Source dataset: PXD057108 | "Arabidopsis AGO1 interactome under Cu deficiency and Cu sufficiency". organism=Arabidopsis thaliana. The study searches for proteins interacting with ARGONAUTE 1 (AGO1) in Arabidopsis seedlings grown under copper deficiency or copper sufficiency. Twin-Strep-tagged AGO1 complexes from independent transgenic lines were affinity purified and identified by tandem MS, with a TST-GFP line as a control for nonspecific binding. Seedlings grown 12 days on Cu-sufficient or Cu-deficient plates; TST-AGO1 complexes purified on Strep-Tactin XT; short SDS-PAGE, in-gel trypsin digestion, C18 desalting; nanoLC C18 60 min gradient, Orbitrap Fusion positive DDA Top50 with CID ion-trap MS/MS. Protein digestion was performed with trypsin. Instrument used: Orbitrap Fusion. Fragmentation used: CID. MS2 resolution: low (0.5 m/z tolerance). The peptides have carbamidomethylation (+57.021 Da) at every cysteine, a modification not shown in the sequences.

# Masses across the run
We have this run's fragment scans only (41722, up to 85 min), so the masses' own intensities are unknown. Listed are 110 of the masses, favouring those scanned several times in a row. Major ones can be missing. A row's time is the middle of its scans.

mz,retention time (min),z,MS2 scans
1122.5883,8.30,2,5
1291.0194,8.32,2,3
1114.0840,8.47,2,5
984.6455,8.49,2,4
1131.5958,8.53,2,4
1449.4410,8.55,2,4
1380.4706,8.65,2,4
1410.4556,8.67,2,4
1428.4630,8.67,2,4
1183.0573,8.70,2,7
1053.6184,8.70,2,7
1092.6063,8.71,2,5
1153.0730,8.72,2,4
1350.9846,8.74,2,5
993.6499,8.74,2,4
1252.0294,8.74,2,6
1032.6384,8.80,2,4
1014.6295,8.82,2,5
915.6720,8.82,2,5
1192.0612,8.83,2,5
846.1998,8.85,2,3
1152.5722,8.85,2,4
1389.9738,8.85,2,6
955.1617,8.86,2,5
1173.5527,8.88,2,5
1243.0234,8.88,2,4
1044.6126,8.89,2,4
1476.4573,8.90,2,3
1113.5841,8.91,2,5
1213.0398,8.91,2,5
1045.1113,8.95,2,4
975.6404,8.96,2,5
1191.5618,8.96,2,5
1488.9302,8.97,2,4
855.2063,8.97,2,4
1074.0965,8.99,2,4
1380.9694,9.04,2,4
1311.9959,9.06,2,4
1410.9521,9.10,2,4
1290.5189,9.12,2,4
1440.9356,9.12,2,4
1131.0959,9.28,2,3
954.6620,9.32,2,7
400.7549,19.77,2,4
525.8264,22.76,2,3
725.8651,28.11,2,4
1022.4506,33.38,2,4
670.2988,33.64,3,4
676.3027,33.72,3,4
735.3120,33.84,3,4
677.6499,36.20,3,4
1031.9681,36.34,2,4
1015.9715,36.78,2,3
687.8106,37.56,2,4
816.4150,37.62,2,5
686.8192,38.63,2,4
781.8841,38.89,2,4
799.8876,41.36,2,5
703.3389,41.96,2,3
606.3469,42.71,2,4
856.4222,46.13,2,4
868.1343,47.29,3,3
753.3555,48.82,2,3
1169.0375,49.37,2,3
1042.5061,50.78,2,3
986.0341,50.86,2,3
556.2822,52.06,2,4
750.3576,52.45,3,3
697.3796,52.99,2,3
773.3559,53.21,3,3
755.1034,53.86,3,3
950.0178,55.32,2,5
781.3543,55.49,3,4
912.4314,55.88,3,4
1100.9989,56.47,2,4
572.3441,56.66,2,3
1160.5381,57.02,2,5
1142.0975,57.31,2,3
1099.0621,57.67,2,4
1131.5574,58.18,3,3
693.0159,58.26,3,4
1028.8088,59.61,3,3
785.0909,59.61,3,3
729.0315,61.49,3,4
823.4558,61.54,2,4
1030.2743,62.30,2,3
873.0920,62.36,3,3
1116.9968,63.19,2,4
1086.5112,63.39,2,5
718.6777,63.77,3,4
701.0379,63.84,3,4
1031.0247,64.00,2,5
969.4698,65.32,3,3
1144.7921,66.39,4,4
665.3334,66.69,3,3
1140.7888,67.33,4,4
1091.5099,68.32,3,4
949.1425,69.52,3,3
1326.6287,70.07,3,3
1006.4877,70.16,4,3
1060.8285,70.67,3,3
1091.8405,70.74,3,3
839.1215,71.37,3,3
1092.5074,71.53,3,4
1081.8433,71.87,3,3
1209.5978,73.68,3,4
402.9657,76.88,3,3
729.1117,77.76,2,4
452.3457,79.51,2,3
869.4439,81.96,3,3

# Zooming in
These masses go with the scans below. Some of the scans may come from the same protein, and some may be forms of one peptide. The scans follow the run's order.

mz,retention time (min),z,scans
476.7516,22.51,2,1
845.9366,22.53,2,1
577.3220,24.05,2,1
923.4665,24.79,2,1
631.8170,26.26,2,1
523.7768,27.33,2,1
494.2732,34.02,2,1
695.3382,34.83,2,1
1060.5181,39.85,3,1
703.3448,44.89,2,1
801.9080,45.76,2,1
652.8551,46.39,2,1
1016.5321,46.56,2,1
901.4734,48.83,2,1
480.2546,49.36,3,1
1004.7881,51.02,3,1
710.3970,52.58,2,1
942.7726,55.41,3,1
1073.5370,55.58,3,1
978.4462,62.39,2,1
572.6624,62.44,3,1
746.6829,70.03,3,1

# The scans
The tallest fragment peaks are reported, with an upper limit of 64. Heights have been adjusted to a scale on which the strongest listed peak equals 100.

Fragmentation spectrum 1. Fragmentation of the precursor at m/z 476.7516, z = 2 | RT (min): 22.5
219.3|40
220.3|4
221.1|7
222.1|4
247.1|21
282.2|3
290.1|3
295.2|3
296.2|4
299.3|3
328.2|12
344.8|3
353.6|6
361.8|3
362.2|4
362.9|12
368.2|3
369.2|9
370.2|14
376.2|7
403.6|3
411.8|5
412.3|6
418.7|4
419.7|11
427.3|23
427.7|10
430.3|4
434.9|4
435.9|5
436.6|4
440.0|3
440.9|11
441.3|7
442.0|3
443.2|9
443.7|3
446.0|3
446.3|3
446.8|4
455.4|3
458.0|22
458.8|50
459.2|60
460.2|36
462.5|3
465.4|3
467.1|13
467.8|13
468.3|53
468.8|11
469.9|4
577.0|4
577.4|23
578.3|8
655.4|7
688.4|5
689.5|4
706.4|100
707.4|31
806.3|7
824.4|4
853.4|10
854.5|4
Ranked matches:
1. VFEMNGKK, 85%
Source protein: Polypyrimidine tract-binding protein homolog 3 (At1g43190, Q6ICX4)
Peak labels: 706.4: y6; 219.3: a2; 707.4: y6 13C; 427.3: y7 2+; 577.4: y5; 247.1: b2; 467.8: p-H2O 2+; 853.4: y7; 578.3: y5 13C; 806.3: b7; 376.2: b3; 688.4: y6-H2O; 854.5: y7 13C; 446.3: y4

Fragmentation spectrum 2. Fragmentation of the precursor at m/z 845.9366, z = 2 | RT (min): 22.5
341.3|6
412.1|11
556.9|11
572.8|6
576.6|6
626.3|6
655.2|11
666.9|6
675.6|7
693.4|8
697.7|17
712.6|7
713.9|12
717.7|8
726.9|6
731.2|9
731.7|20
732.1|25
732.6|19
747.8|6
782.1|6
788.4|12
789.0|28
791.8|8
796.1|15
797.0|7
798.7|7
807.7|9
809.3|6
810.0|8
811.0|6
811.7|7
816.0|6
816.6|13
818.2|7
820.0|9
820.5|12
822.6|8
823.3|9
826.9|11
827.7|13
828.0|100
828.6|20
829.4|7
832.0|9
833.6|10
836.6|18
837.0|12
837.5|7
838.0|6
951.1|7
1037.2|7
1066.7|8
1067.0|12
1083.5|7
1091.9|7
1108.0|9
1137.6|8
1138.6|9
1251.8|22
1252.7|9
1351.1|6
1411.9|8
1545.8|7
Ranked matches:
1. AGVIVNASENKSSSAEK, 99%
Source protein: DNA-damage-repair/toleration protein 111 (DRT111, P42698)
Peak labels: 1251.8: y12; 837.0: p-H2O 2+; 1252.7: y12 13C; 823.3: b9-H2O; 1137.6: y11; 1066.7: y10 or b11-NH3; 712.6: b8; 1545.8: y15-NH3; 1083.5: b11; 626.3: y12 2+; 782.1: y15 2+; 341.3: b4

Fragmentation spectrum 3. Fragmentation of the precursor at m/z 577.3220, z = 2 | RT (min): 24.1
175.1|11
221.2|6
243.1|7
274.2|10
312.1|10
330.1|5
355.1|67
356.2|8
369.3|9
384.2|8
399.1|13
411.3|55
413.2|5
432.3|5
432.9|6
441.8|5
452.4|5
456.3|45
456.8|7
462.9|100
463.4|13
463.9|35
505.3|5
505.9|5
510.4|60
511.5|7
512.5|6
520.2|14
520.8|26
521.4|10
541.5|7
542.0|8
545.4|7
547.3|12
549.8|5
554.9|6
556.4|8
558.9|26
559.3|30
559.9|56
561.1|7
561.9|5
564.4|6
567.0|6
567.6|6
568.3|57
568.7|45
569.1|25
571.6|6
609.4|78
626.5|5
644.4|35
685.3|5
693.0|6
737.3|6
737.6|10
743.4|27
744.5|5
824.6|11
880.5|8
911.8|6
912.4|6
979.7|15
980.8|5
Ranked matches:
1. (ac)-AESSKVVHVR, 99%
Source protein: Polypyrimidine tract-binding protein homolog 3 (At1g43190, Q6ICX4)
Peak labels: 609.4: y5; 510.4: y4; 568.3: p-H2O 2+; 411.3: y3; 456.3: y8 2+; 644.4: b6; 743.4: b7; 520.8: y9 2+; 979.7: b9; 399.1: b4-H2O; 824.6: y7; 175.1: y1; 312.1: b3-H2O; 737.6: y6; 274.2: y2; 369.3: y6 2+; 880.5: b8; 243.1: b2; 511.5: y4 13C; 545.4: b5; 980.8: b9 13C; 330.1: b3; 744.5: b7 13C

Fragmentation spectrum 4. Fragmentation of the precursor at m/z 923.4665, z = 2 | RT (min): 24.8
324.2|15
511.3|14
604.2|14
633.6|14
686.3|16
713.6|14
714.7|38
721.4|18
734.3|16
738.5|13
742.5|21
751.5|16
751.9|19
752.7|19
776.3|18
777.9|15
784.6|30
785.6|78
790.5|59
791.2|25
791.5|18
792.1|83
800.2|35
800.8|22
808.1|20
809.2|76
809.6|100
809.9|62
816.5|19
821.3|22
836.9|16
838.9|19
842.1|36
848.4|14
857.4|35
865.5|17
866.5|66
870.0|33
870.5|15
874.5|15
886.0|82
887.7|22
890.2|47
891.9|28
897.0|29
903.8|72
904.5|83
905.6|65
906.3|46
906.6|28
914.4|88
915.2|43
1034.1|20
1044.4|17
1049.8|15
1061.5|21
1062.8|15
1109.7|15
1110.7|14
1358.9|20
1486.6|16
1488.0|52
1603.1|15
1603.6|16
Ranked matches:
1. SRDYTNPNLPAEQKGR, 90%
Source protein: Polypyrimidine tract-binding protein homolog 3 (At1g43190, Q6ICX4)
Peak labels: 914.4: p-H2O 2+; 785.6: y7; 1488.0: y13; 1061.5: b9; 808.1: b14 2+; 816.5: b7-H2O; 1044.4: b9-NH3; 1486.6: b13; 1109.7: y10

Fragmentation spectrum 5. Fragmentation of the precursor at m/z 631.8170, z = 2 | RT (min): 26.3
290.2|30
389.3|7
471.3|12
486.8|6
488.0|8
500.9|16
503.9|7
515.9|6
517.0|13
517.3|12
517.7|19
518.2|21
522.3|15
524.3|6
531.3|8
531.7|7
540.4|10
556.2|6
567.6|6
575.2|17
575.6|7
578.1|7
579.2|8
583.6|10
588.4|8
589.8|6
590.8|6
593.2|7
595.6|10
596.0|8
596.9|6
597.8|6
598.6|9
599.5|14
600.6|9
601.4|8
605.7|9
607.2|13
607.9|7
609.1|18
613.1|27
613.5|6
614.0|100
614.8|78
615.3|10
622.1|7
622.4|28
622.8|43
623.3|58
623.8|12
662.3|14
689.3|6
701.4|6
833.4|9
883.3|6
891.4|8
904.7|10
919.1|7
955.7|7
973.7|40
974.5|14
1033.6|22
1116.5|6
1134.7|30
Ranked matches:
1. KTEELSGIDDR, 99%
Source protein: Pre-mRNA-processing protein 40C (PRP40C, Q9LT25)
Peak labels: 622.8: p-H2O 2+; 973.7: b9; 1134.7: y10; 290.2: y2; 1033.6: y9; 518.2: y4; 575.2: y5; 974.5: b9 13C; 662.3: y6; 471.3: b4-NH3; 517.3: y9 2+; 904.7: y8; 1116.5: y10-H2O

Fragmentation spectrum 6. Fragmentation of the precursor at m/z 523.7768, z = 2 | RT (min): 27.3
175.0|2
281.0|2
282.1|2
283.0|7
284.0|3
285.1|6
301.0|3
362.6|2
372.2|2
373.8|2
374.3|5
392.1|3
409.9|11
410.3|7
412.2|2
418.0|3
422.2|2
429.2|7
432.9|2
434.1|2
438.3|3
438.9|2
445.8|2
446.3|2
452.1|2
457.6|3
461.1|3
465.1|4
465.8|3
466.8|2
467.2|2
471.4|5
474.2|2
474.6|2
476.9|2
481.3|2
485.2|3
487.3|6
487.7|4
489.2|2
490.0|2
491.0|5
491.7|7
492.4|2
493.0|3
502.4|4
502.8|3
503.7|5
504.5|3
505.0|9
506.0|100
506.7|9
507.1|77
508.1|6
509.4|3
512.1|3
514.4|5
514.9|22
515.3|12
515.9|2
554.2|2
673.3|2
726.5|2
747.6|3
Ranked matches:
1. VGSGQMLAQR, 90%
Source protein: Protein kinase domain-containing protein (At5g57610, A0A178UE09)
Peak labels: 514.9: p-H2O 2+; 429.2: b5; 487.3: y4; 374.3: y3; 726.5: b8-H2O; 412.2: b5-NH3

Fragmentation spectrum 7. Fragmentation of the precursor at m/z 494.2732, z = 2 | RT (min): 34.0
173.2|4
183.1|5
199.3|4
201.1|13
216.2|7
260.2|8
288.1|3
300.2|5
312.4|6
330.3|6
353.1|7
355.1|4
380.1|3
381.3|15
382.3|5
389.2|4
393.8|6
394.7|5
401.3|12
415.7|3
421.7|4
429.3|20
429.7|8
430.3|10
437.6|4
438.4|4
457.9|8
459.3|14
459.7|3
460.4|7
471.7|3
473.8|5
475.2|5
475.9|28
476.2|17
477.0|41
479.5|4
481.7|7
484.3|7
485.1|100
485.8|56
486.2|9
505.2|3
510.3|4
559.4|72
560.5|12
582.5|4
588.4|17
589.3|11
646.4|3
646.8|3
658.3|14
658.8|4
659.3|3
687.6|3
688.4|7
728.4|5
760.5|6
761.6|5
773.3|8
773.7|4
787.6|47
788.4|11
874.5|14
Ranked matches:
1. EAVEGELLK, 98%
Source protein: Vacuolar protein sorting-associated protein 51 homolog (VPS51, Q0WQ75)
Peak labels: 485.1: p-H2O 2+; 559.4: y5; 787.6: y7; 429.3: b4; 201.1: b2; 401.3: a4; 560.5: y5 13C; 788.4: y7 13C; 260.2: y2; 688.4: y6; 484.3: y4-H2O; 183.1: b2-H2O; 728.4: b7; 300.2: b3; 173.2: a2

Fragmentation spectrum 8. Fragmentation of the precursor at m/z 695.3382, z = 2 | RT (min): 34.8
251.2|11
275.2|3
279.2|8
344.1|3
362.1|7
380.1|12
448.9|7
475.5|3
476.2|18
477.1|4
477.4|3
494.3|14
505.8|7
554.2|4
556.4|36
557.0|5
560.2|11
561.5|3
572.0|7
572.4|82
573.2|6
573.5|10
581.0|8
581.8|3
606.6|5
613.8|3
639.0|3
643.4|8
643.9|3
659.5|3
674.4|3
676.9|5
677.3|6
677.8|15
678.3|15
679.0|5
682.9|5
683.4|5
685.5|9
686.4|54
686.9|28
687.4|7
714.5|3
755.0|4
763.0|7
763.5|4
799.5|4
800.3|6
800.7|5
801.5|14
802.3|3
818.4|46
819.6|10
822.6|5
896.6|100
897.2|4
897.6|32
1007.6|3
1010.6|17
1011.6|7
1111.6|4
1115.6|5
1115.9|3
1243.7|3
Ranked matches:
1. DYTNPNLPAEQK, 99%
Source protein: Polypyrimidine tract-binding protein homolog 3 (At1g43190, Q6ICX4)
Peak labels: 896.6: y8; 572.4: y5; 686.4: p-H2O 2+; 818.4: b7; 556.4: y10 2+; 476.2: b4-H2O; 1010.6: y9; 494.3: b4; 801.5: b7-NH3; 380.1: b3; 251.2: a2; 819.6: b7 13C; 685.5: y6; 279.2: b2; 1011.6: y9 13C; 448.9: y8 2+; 677.3: a6; 1115.6: b10; 477.1: b4-H2O 13C; 1111.6: y10; 799.5: y7; 475.5: y4; 1243.7: b11; 275.2: y2; 802.3: b7-NH3 13C

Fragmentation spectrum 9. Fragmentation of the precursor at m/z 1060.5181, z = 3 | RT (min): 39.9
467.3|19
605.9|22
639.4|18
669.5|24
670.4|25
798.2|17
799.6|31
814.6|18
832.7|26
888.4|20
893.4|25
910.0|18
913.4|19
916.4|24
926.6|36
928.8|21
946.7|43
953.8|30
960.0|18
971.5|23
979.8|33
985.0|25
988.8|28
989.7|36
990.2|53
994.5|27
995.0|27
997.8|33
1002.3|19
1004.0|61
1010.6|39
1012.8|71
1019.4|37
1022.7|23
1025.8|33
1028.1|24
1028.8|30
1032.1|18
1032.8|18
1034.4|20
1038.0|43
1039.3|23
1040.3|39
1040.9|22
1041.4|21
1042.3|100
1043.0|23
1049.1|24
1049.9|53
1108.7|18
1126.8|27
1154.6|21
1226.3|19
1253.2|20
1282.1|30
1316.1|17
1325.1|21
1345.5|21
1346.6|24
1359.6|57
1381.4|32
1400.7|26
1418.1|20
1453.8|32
Ranked matches:
1. ATTEQSGPVGGDN(deam)VDSNVLPYCSINKAEKK, 15%
2. ATTEQSGPVGGDNVDSN(deam)VLPYCSINKAEKK, 15%
3. ATTEQSGPVGGDNVDSNVLPYCSIN(deam)KAEKK, 10%
4. ATTEQSGPVGGDNVDSNVLPYCSINKAEKK picked at isotope +1, 5%
Source protein: PGR5-like protein 1A, chloroplastic (PGRL1A, Q8H112), if the peptide is right
Peak labels, taking the likeliest candidate: 926.6: y26 3+; 1453.8: y27 2+; 1282.1: y24 2+; 1126.8: y20 2+; 832.7: y14 2+; 669.5: y11 2+; 1043.0: b21-H2O 2+; 1040.9: y18 2+; 1325.1: y25 2+; 1253.2: y23 2+

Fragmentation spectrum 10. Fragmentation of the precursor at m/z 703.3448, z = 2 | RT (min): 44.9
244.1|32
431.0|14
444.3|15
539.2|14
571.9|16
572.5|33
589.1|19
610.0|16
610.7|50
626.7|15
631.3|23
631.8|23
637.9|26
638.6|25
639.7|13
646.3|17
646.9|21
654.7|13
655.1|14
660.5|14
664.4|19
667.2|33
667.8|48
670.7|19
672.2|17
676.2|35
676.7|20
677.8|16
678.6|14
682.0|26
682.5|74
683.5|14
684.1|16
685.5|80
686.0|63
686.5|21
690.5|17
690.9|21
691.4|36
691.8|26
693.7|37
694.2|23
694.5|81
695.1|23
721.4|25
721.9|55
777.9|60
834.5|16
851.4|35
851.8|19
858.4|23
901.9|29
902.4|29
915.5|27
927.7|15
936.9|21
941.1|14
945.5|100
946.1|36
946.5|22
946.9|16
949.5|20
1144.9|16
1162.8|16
Ranked matches:
1. IGGTQDMMQSLPK, 98%
Source protein: Pumilio homolog 5 (APUM5, Q9LJX4)
Peak labels: 694.5: p-H2O 2+; 572.5: y5; 244.1: y2; 646.9: y12 2+; 949.5: y8; 1162.8: b11; 834.5: y7 or b8; 444.3: y4

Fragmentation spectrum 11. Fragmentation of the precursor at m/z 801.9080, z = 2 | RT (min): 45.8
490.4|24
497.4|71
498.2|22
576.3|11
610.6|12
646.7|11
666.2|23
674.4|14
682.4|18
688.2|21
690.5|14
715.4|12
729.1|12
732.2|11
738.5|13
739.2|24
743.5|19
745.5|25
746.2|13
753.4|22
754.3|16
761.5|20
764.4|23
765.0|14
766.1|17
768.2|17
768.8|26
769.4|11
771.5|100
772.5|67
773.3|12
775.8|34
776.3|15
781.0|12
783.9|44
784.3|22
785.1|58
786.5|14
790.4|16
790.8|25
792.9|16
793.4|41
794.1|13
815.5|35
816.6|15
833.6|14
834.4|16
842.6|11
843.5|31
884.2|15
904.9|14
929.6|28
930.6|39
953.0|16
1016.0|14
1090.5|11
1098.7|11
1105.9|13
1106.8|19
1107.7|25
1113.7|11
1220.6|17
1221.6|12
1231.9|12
Ranked matches:
1. GSDLTSLSAPAISNGGR, 90%
Source protein: Pre-mRNA-processing protein 40C (PRP40C, Q9LT25)
Peak labels: 771.5: y8; 793.4: p-H2O 2+; 929.6: y10 or b10; 490.4: y5; 761.5: b8; 743.5: b8-H2O; 674.4: b7 or y7; 1113.7: b12; 842.6: y9

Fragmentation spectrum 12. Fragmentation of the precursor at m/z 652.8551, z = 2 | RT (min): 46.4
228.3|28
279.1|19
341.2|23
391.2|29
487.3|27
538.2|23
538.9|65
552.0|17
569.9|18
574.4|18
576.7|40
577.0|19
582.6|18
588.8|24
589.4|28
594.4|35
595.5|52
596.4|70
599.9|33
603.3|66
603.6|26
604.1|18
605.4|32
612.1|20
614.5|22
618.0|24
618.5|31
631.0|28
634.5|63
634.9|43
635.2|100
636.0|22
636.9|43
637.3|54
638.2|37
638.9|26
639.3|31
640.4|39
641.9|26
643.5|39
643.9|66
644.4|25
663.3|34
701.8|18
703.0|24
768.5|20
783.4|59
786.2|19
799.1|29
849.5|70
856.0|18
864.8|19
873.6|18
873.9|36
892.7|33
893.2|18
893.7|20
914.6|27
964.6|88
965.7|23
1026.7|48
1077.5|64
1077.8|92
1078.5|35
Ranked matches:
1. VKIDWSNAPFK, 99%
Source protein: Xyloglucan endotransglucosylase/hydrolase protein 14 (XTH14, Q9ZSU4)
Peak labels: 1077.8: y9; 964.6: y8; 849.5: y7; 643.9: p-H2O 2+; 576.7: y5; 663.3: y6; 391.2: y3; 228.3: b2; 914.6: b8; 603.6: y10 2+; 965.7: y8 13C; 341.2: b3

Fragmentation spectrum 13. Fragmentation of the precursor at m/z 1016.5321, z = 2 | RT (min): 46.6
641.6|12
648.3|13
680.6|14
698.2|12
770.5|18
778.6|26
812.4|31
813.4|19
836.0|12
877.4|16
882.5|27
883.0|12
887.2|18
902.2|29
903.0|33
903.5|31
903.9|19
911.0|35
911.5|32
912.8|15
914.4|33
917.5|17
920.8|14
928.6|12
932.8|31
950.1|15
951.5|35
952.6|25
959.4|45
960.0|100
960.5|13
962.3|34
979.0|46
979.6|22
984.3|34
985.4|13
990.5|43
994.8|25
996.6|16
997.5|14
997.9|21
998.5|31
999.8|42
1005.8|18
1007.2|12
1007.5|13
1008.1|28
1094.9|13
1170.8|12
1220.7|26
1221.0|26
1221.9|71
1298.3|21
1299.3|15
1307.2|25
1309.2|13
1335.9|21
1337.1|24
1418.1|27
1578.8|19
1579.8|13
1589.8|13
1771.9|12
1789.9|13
Ranked matches:
1. NPGSVNQDPIFKQYSLPK, 90%
Source protein: Chlorophyll a-b binding protein 4, chloroplastic (LHCA4, P27521)
Peak labels: 960.0: y17 2+; 911.0: y16 2+; 812.4: b8; 882.5: y15 2+; 1220.7: y10; 1335.9: y11; 813.4: b8 13C; 1007.5: p-H2O 2+; 1771.9: b16-NH3

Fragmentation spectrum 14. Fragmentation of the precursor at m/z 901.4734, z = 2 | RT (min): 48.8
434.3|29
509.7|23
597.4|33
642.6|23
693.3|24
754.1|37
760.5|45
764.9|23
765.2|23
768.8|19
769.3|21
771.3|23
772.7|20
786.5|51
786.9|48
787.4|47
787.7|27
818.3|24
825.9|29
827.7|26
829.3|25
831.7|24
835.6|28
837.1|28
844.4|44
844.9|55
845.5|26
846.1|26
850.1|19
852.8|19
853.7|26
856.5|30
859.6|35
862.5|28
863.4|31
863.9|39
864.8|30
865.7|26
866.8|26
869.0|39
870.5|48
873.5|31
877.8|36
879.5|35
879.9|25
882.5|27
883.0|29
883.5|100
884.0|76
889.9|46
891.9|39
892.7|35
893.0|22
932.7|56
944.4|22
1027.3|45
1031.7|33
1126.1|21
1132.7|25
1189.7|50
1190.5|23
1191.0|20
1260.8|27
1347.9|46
Ranked matches:
1. LVAGNSAGTVTAYYLSSK, 99%
Source protein: Xyloglucan endotransglucosylase/hydrolase protein 14 (XTH14, Q9ZSU4) (or a close relative)
Peak labels: 932.7: y8; 1189.7: y11; 870.5: b10; 1347.9: y13; 760.5: y6; 1031.7: y9; 597.4: y5; 434.3: y4; 1260.8: y12; 853.7: b10-NH3; 1132.7: y10; 831.7: y7; 771.3: b9; 642.6: a8; 1190.5: y11 13C

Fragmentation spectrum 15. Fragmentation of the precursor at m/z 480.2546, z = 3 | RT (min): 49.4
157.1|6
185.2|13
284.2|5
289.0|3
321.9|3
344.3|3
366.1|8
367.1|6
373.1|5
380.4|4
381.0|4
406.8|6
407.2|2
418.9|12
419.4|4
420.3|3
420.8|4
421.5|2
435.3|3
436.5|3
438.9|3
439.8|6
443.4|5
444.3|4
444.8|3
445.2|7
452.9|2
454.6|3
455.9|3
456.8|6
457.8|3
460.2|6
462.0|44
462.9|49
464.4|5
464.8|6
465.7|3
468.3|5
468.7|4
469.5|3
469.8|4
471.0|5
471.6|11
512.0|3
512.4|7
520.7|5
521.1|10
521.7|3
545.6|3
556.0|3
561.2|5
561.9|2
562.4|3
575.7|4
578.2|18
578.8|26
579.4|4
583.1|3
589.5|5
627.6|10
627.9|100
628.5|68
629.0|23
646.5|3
Ranked matches:
1. ALVDLDGRYFGGR, 99%
Source protein: DNA-damage-repair/toleration protein 111 (DRT111, P42698)
Peak labels: 627.9: y11 2+; 578.2: y10 2+; 185.2: b2; 418.9: y11 3+; 521.1: y9 2+; 512.4: b5

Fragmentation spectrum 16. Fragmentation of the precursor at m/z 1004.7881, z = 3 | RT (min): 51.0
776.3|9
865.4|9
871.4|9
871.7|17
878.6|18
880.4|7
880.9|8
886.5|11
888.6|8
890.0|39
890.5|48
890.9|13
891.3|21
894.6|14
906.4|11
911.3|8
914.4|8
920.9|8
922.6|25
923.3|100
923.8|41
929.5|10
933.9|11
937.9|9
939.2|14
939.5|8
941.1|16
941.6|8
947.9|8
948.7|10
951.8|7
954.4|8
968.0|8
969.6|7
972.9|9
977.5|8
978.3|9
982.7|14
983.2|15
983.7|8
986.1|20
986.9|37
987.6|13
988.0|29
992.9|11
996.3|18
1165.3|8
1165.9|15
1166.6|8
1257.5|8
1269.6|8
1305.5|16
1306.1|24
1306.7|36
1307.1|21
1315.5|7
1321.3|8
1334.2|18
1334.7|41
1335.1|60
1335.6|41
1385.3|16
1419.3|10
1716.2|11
Ranked matches:
1. NMVGPGQVDDELEDEVGGECGKYGTVTR picked at isotope +1, 60%
Source protein: DNA-damage-repair/toleration protein 111 (DRT111, P42698), if the peptide is right
Peak labels: 923.3: y26 3+; 890.0: y25 3+; 1306.1: y24 2+; 986.1: b19 2+; 1334.2: y25 2+; 1419.3: b27 2+; 1257.5: y23 2+; 880.4: b9-H2O

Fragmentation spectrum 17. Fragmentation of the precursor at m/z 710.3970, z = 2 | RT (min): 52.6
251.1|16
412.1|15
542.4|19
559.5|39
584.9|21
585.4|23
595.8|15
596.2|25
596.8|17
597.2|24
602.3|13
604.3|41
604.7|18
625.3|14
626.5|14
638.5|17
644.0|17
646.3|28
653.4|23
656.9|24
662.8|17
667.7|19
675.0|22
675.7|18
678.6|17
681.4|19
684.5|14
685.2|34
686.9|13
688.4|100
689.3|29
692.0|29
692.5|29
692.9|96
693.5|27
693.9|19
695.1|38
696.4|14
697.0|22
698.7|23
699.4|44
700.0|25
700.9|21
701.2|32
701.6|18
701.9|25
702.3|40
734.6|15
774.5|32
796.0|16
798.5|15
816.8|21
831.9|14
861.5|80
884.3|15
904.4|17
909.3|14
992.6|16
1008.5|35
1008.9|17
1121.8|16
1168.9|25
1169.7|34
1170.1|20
Ranked matches:
1. LGQLFSGLPSSSVK, 99%
Source protein: WAT1-related protein At4g19185 (At4g19185, Q8W4R9)
Peak labels: 861.5: y9; 604.3: y6; 702.3: p-NH3 2+; 559.5: b5; 1008.5: y10; 701.2: p-H2O 2+; 774.5: y8; 646.3: b6; 798.5: b8-H2O; 412.1: b4; 625.3: y12 2+

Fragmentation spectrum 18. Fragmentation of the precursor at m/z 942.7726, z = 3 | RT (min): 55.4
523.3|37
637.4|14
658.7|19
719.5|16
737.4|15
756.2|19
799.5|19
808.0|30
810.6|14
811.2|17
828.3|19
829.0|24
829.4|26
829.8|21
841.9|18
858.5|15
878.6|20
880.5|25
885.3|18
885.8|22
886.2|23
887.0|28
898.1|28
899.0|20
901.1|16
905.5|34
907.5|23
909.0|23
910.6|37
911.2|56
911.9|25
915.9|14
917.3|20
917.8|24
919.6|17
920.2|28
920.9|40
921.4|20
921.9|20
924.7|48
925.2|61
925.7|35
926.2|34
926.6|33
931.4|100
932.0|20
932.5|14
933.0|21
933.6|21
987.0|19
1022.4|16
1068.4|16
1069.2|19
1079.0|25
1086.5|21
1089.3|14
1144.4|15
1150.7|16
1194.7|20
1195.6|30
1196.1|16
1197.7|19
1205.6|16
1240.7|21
Ranked matches: unassigned

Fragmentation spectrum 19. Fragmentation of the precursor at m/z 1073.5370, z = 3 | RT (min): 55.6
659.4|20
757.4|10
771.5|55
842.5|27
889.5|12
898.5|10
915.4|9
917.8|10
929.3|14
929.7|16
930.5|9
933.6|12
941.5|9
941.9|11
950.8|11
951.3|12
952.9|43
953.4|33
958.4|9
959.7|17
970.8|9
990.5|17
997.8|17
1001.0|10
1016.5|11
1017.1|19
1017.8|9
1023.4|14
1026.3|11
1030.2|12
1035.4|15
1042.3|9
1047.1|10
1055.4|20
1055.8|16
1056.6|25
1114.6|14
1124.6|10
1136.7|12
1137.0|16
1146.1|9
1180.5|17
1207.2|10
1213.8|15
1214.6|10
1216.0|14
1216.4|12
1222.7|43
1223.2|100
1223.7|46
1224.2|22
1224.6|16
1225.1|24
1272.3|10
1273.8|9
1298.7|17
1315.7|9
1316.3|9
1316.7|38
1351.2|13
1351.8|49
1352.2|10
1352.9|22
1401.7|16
Ranked matches:
1. AMESVASVPSADLTEKGSDLTSLSAPAISNGGR, 90%
Source protein: Pre-mRNA-processing protein 40C (PRP40C, Q9LT25)
Peak labels: 771.5: y8; 1222.7: y25 2+; 842.5: y9; 929.7: y10 or b19-H2O 2+; 1351.2: y28 2+; 1272.3: y26 2+; 941.5: b10-H2O; 1315.7: y27 2+

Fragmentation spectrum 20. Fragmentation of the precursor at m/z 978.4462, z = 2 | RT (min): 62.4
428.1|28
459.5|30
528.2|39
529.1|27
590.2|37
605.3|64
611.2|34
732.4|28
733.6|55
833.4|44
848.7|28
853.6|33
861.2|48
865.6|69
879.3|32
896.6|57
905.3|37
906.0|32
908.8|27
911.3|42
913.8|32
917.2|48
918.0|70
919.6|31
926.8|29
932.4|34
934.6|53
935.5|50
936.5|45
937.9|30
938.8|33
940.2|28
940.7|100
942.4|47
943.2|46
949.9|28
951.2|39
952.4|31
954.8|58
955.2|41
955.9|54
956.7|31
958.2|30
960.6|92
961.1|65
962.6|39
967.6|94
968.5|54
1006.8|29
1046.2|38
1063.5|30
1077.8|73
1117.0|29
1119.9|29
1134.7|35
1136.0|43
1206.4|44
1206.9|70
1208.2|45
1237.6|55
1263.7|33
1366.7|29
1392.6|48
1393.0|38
Ranked matches:
1. IYSSLWEADDWATEGGR, 90%
Source protein: Xyloglucan endotransglucosylase/hydrolase protein 14 (XTH14, Q9ZSU4)
Peak labels: 1077.8: y10; 1206.9: y11; 1392.6: y12; 1366.7: b11; 1006.8: y9; 732.4: b6-H2O

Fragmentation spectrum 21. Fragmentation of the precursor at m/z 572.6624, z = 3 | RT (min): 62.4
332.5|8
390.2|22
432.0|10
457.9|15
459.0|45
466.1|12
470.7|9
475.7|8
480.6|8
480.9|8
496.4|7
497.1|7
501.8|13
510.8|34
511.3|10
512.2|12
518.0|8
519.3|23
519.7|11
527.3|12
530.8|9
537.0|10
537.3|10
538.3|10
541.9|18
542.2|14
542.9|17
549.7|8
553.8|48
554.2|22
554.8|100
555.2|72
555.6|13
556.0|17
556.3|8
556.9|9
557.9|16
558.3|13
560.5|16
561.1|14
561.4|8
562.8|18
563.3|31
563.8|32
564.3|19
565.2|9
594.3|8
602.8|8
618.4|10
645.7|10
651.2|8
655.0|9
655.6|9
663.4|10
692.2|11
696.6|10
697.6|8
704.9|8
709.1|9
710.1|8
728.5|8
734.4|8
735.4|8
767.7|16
Ranked matches:
1. VSLVLALASQASSVSQR, 99%
Source protein: Heme-binding-like protein At3g10130, chloroplastic (At3g10130, Q9SR77)
Peak labels: 510.8: y10 2+; 390.2: y3; 527.3: b11 2+; 663.4: y6; 696.6: b7; 432.0: y8 2+; 709.1: y14 2+; 734.4: y7; 602.8: y12 2+; 332.5: y6 2+

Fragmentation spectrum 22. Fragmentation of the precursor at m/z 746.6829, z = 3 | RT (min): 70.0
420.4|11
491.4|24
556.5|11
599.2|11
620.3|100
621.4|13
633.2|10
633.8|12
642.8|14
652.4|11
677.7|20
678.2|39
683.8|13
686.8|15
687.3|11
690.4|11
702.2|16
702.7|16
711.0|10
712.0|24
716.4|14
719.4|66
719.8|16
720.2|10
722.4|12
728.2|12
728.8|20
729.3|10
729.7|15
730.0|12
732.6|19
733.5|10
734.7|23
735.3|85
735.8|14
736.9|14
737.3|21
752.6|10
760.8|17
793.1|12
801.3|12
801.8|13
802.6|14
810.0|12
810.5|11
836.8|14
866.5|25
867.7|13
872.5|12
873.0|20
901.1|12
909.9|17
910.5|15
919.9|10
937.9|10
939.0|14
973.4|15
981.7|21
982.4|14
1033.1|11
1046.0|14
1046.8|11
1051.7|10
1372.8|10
Ranked matches:
1. EYADGTQKFFNAFVEAMNR, 99%
Source protein: Peroxidase 32 (PER32, Q9LHB9)
Peak labels: 620.3: y5; 719.4: y6; 678.2: b12-H2O 2+ or b12-NH3 2+; 866.5: y7; 491.4: y4; 737.3: y12 2+ or a7; 760.8: b13 2+; 909.9: b16 2+; 686.8: b12 2+; 621.4: y5 13C; 867.7: y7 13C; 810.0: b14 2+; 420.4: y3; 1051.7: y9; 1372.8: b12

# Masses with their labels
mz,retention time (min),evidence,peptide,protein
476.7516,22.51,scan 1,VFEMNGKK,At1g43190
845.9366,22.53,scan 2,AGVIVNASENKSSSAEK,DRT111
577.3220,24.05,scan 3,(ac)-AESSKVVHVR,At1g43190
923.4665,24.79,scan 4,SRDYTNPNLPAEQKGR,At1g43190
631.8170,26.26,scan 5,KTEELSGIDDR,PRP40C
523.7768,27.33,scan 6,VGSGQMLAQR,Protein kinase domain-containing protein (A0A178UE09)
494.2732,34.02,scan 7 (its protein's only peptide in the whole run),EAVEGELLK,VPS51 (rests on one peptide)
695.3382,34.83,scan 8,DYTNPNLPAEQK,At1g43190
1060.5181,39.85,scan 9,ATTEQSGPVGGDN(deam)VDSNVLPYCSINKAEKK (only a guess),"PGRL1A, if the peptide is right"
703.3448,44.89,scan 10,IGGTQDMMQSLPK,APUM5
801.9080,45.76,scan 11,GSDLTSLSAPAISNGGR,PRP40C
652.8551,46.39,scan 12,VKIDWSNAPFK,XTH14
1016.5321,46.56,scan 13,NPGSVNQDPIFKQYSLPK,LHCA4
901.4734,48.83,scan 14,LVAGNSAGTVTAYYLSSK,XTH14 (or a close relative)
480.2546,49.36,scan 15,ALVDLDGRYFGGR,DRT111
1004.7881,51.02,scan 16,NMVGPGQVDDELEDEVGGECGKYGTVTR picked at isotope +1 (uncertain),"DRT111, if the peptide is right"
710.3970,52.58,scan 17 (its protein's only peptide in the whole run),LGQLFSGLPSSSVK,At4g19185 (rests on one peptide)
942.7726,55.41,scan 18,unlabelled,-
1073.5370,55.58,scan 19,AMESVASVPSADLTEKGSDLTSLSAPAISNGGR,PRP40C
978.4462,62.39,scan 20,IYSSLWEADDWATEGGR,XTH14
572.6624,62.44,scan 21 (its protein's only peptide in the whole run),VSLVLALASQASSVSQR,At3g10130 (rests on one peptide)
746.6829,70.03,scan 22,EYADGTQKFFNAFVEAMNR,PER32

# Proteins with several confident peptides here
- Scans 1, 3, 4 and 8: 4 peptides of Polypyrimidine tract-binding protein homolog 3 (At1g43190, Q6ICX4). These scans cover residues 2-11, 189-204 and 386-393 of its 432 residues.
- Scans 2 and 15: 2 peptides of DNA-damage-repair/toleration protein 111 (DRT111, P42698). These scans cover residues 253-269 and 348-360 of its 387 residues. Scan 16 may belong here too.
- Scans 5, 11 and 19: 3 peptides of Pre-mRNA-processing protein 40C (PRP40C, Q9LT25). These scans cover residues 226-236 and 340-372 of its 835 residues.
- Scans 12, 14 and 20: 3 peptides of Xyloglucan endotransglucosylase/hydrolase protein 14 (XTH14, Q9ZSU4). These scans cover residues 81-98 and 188-215 of its 287 residues. 1 of the peptides could also come from a close relative.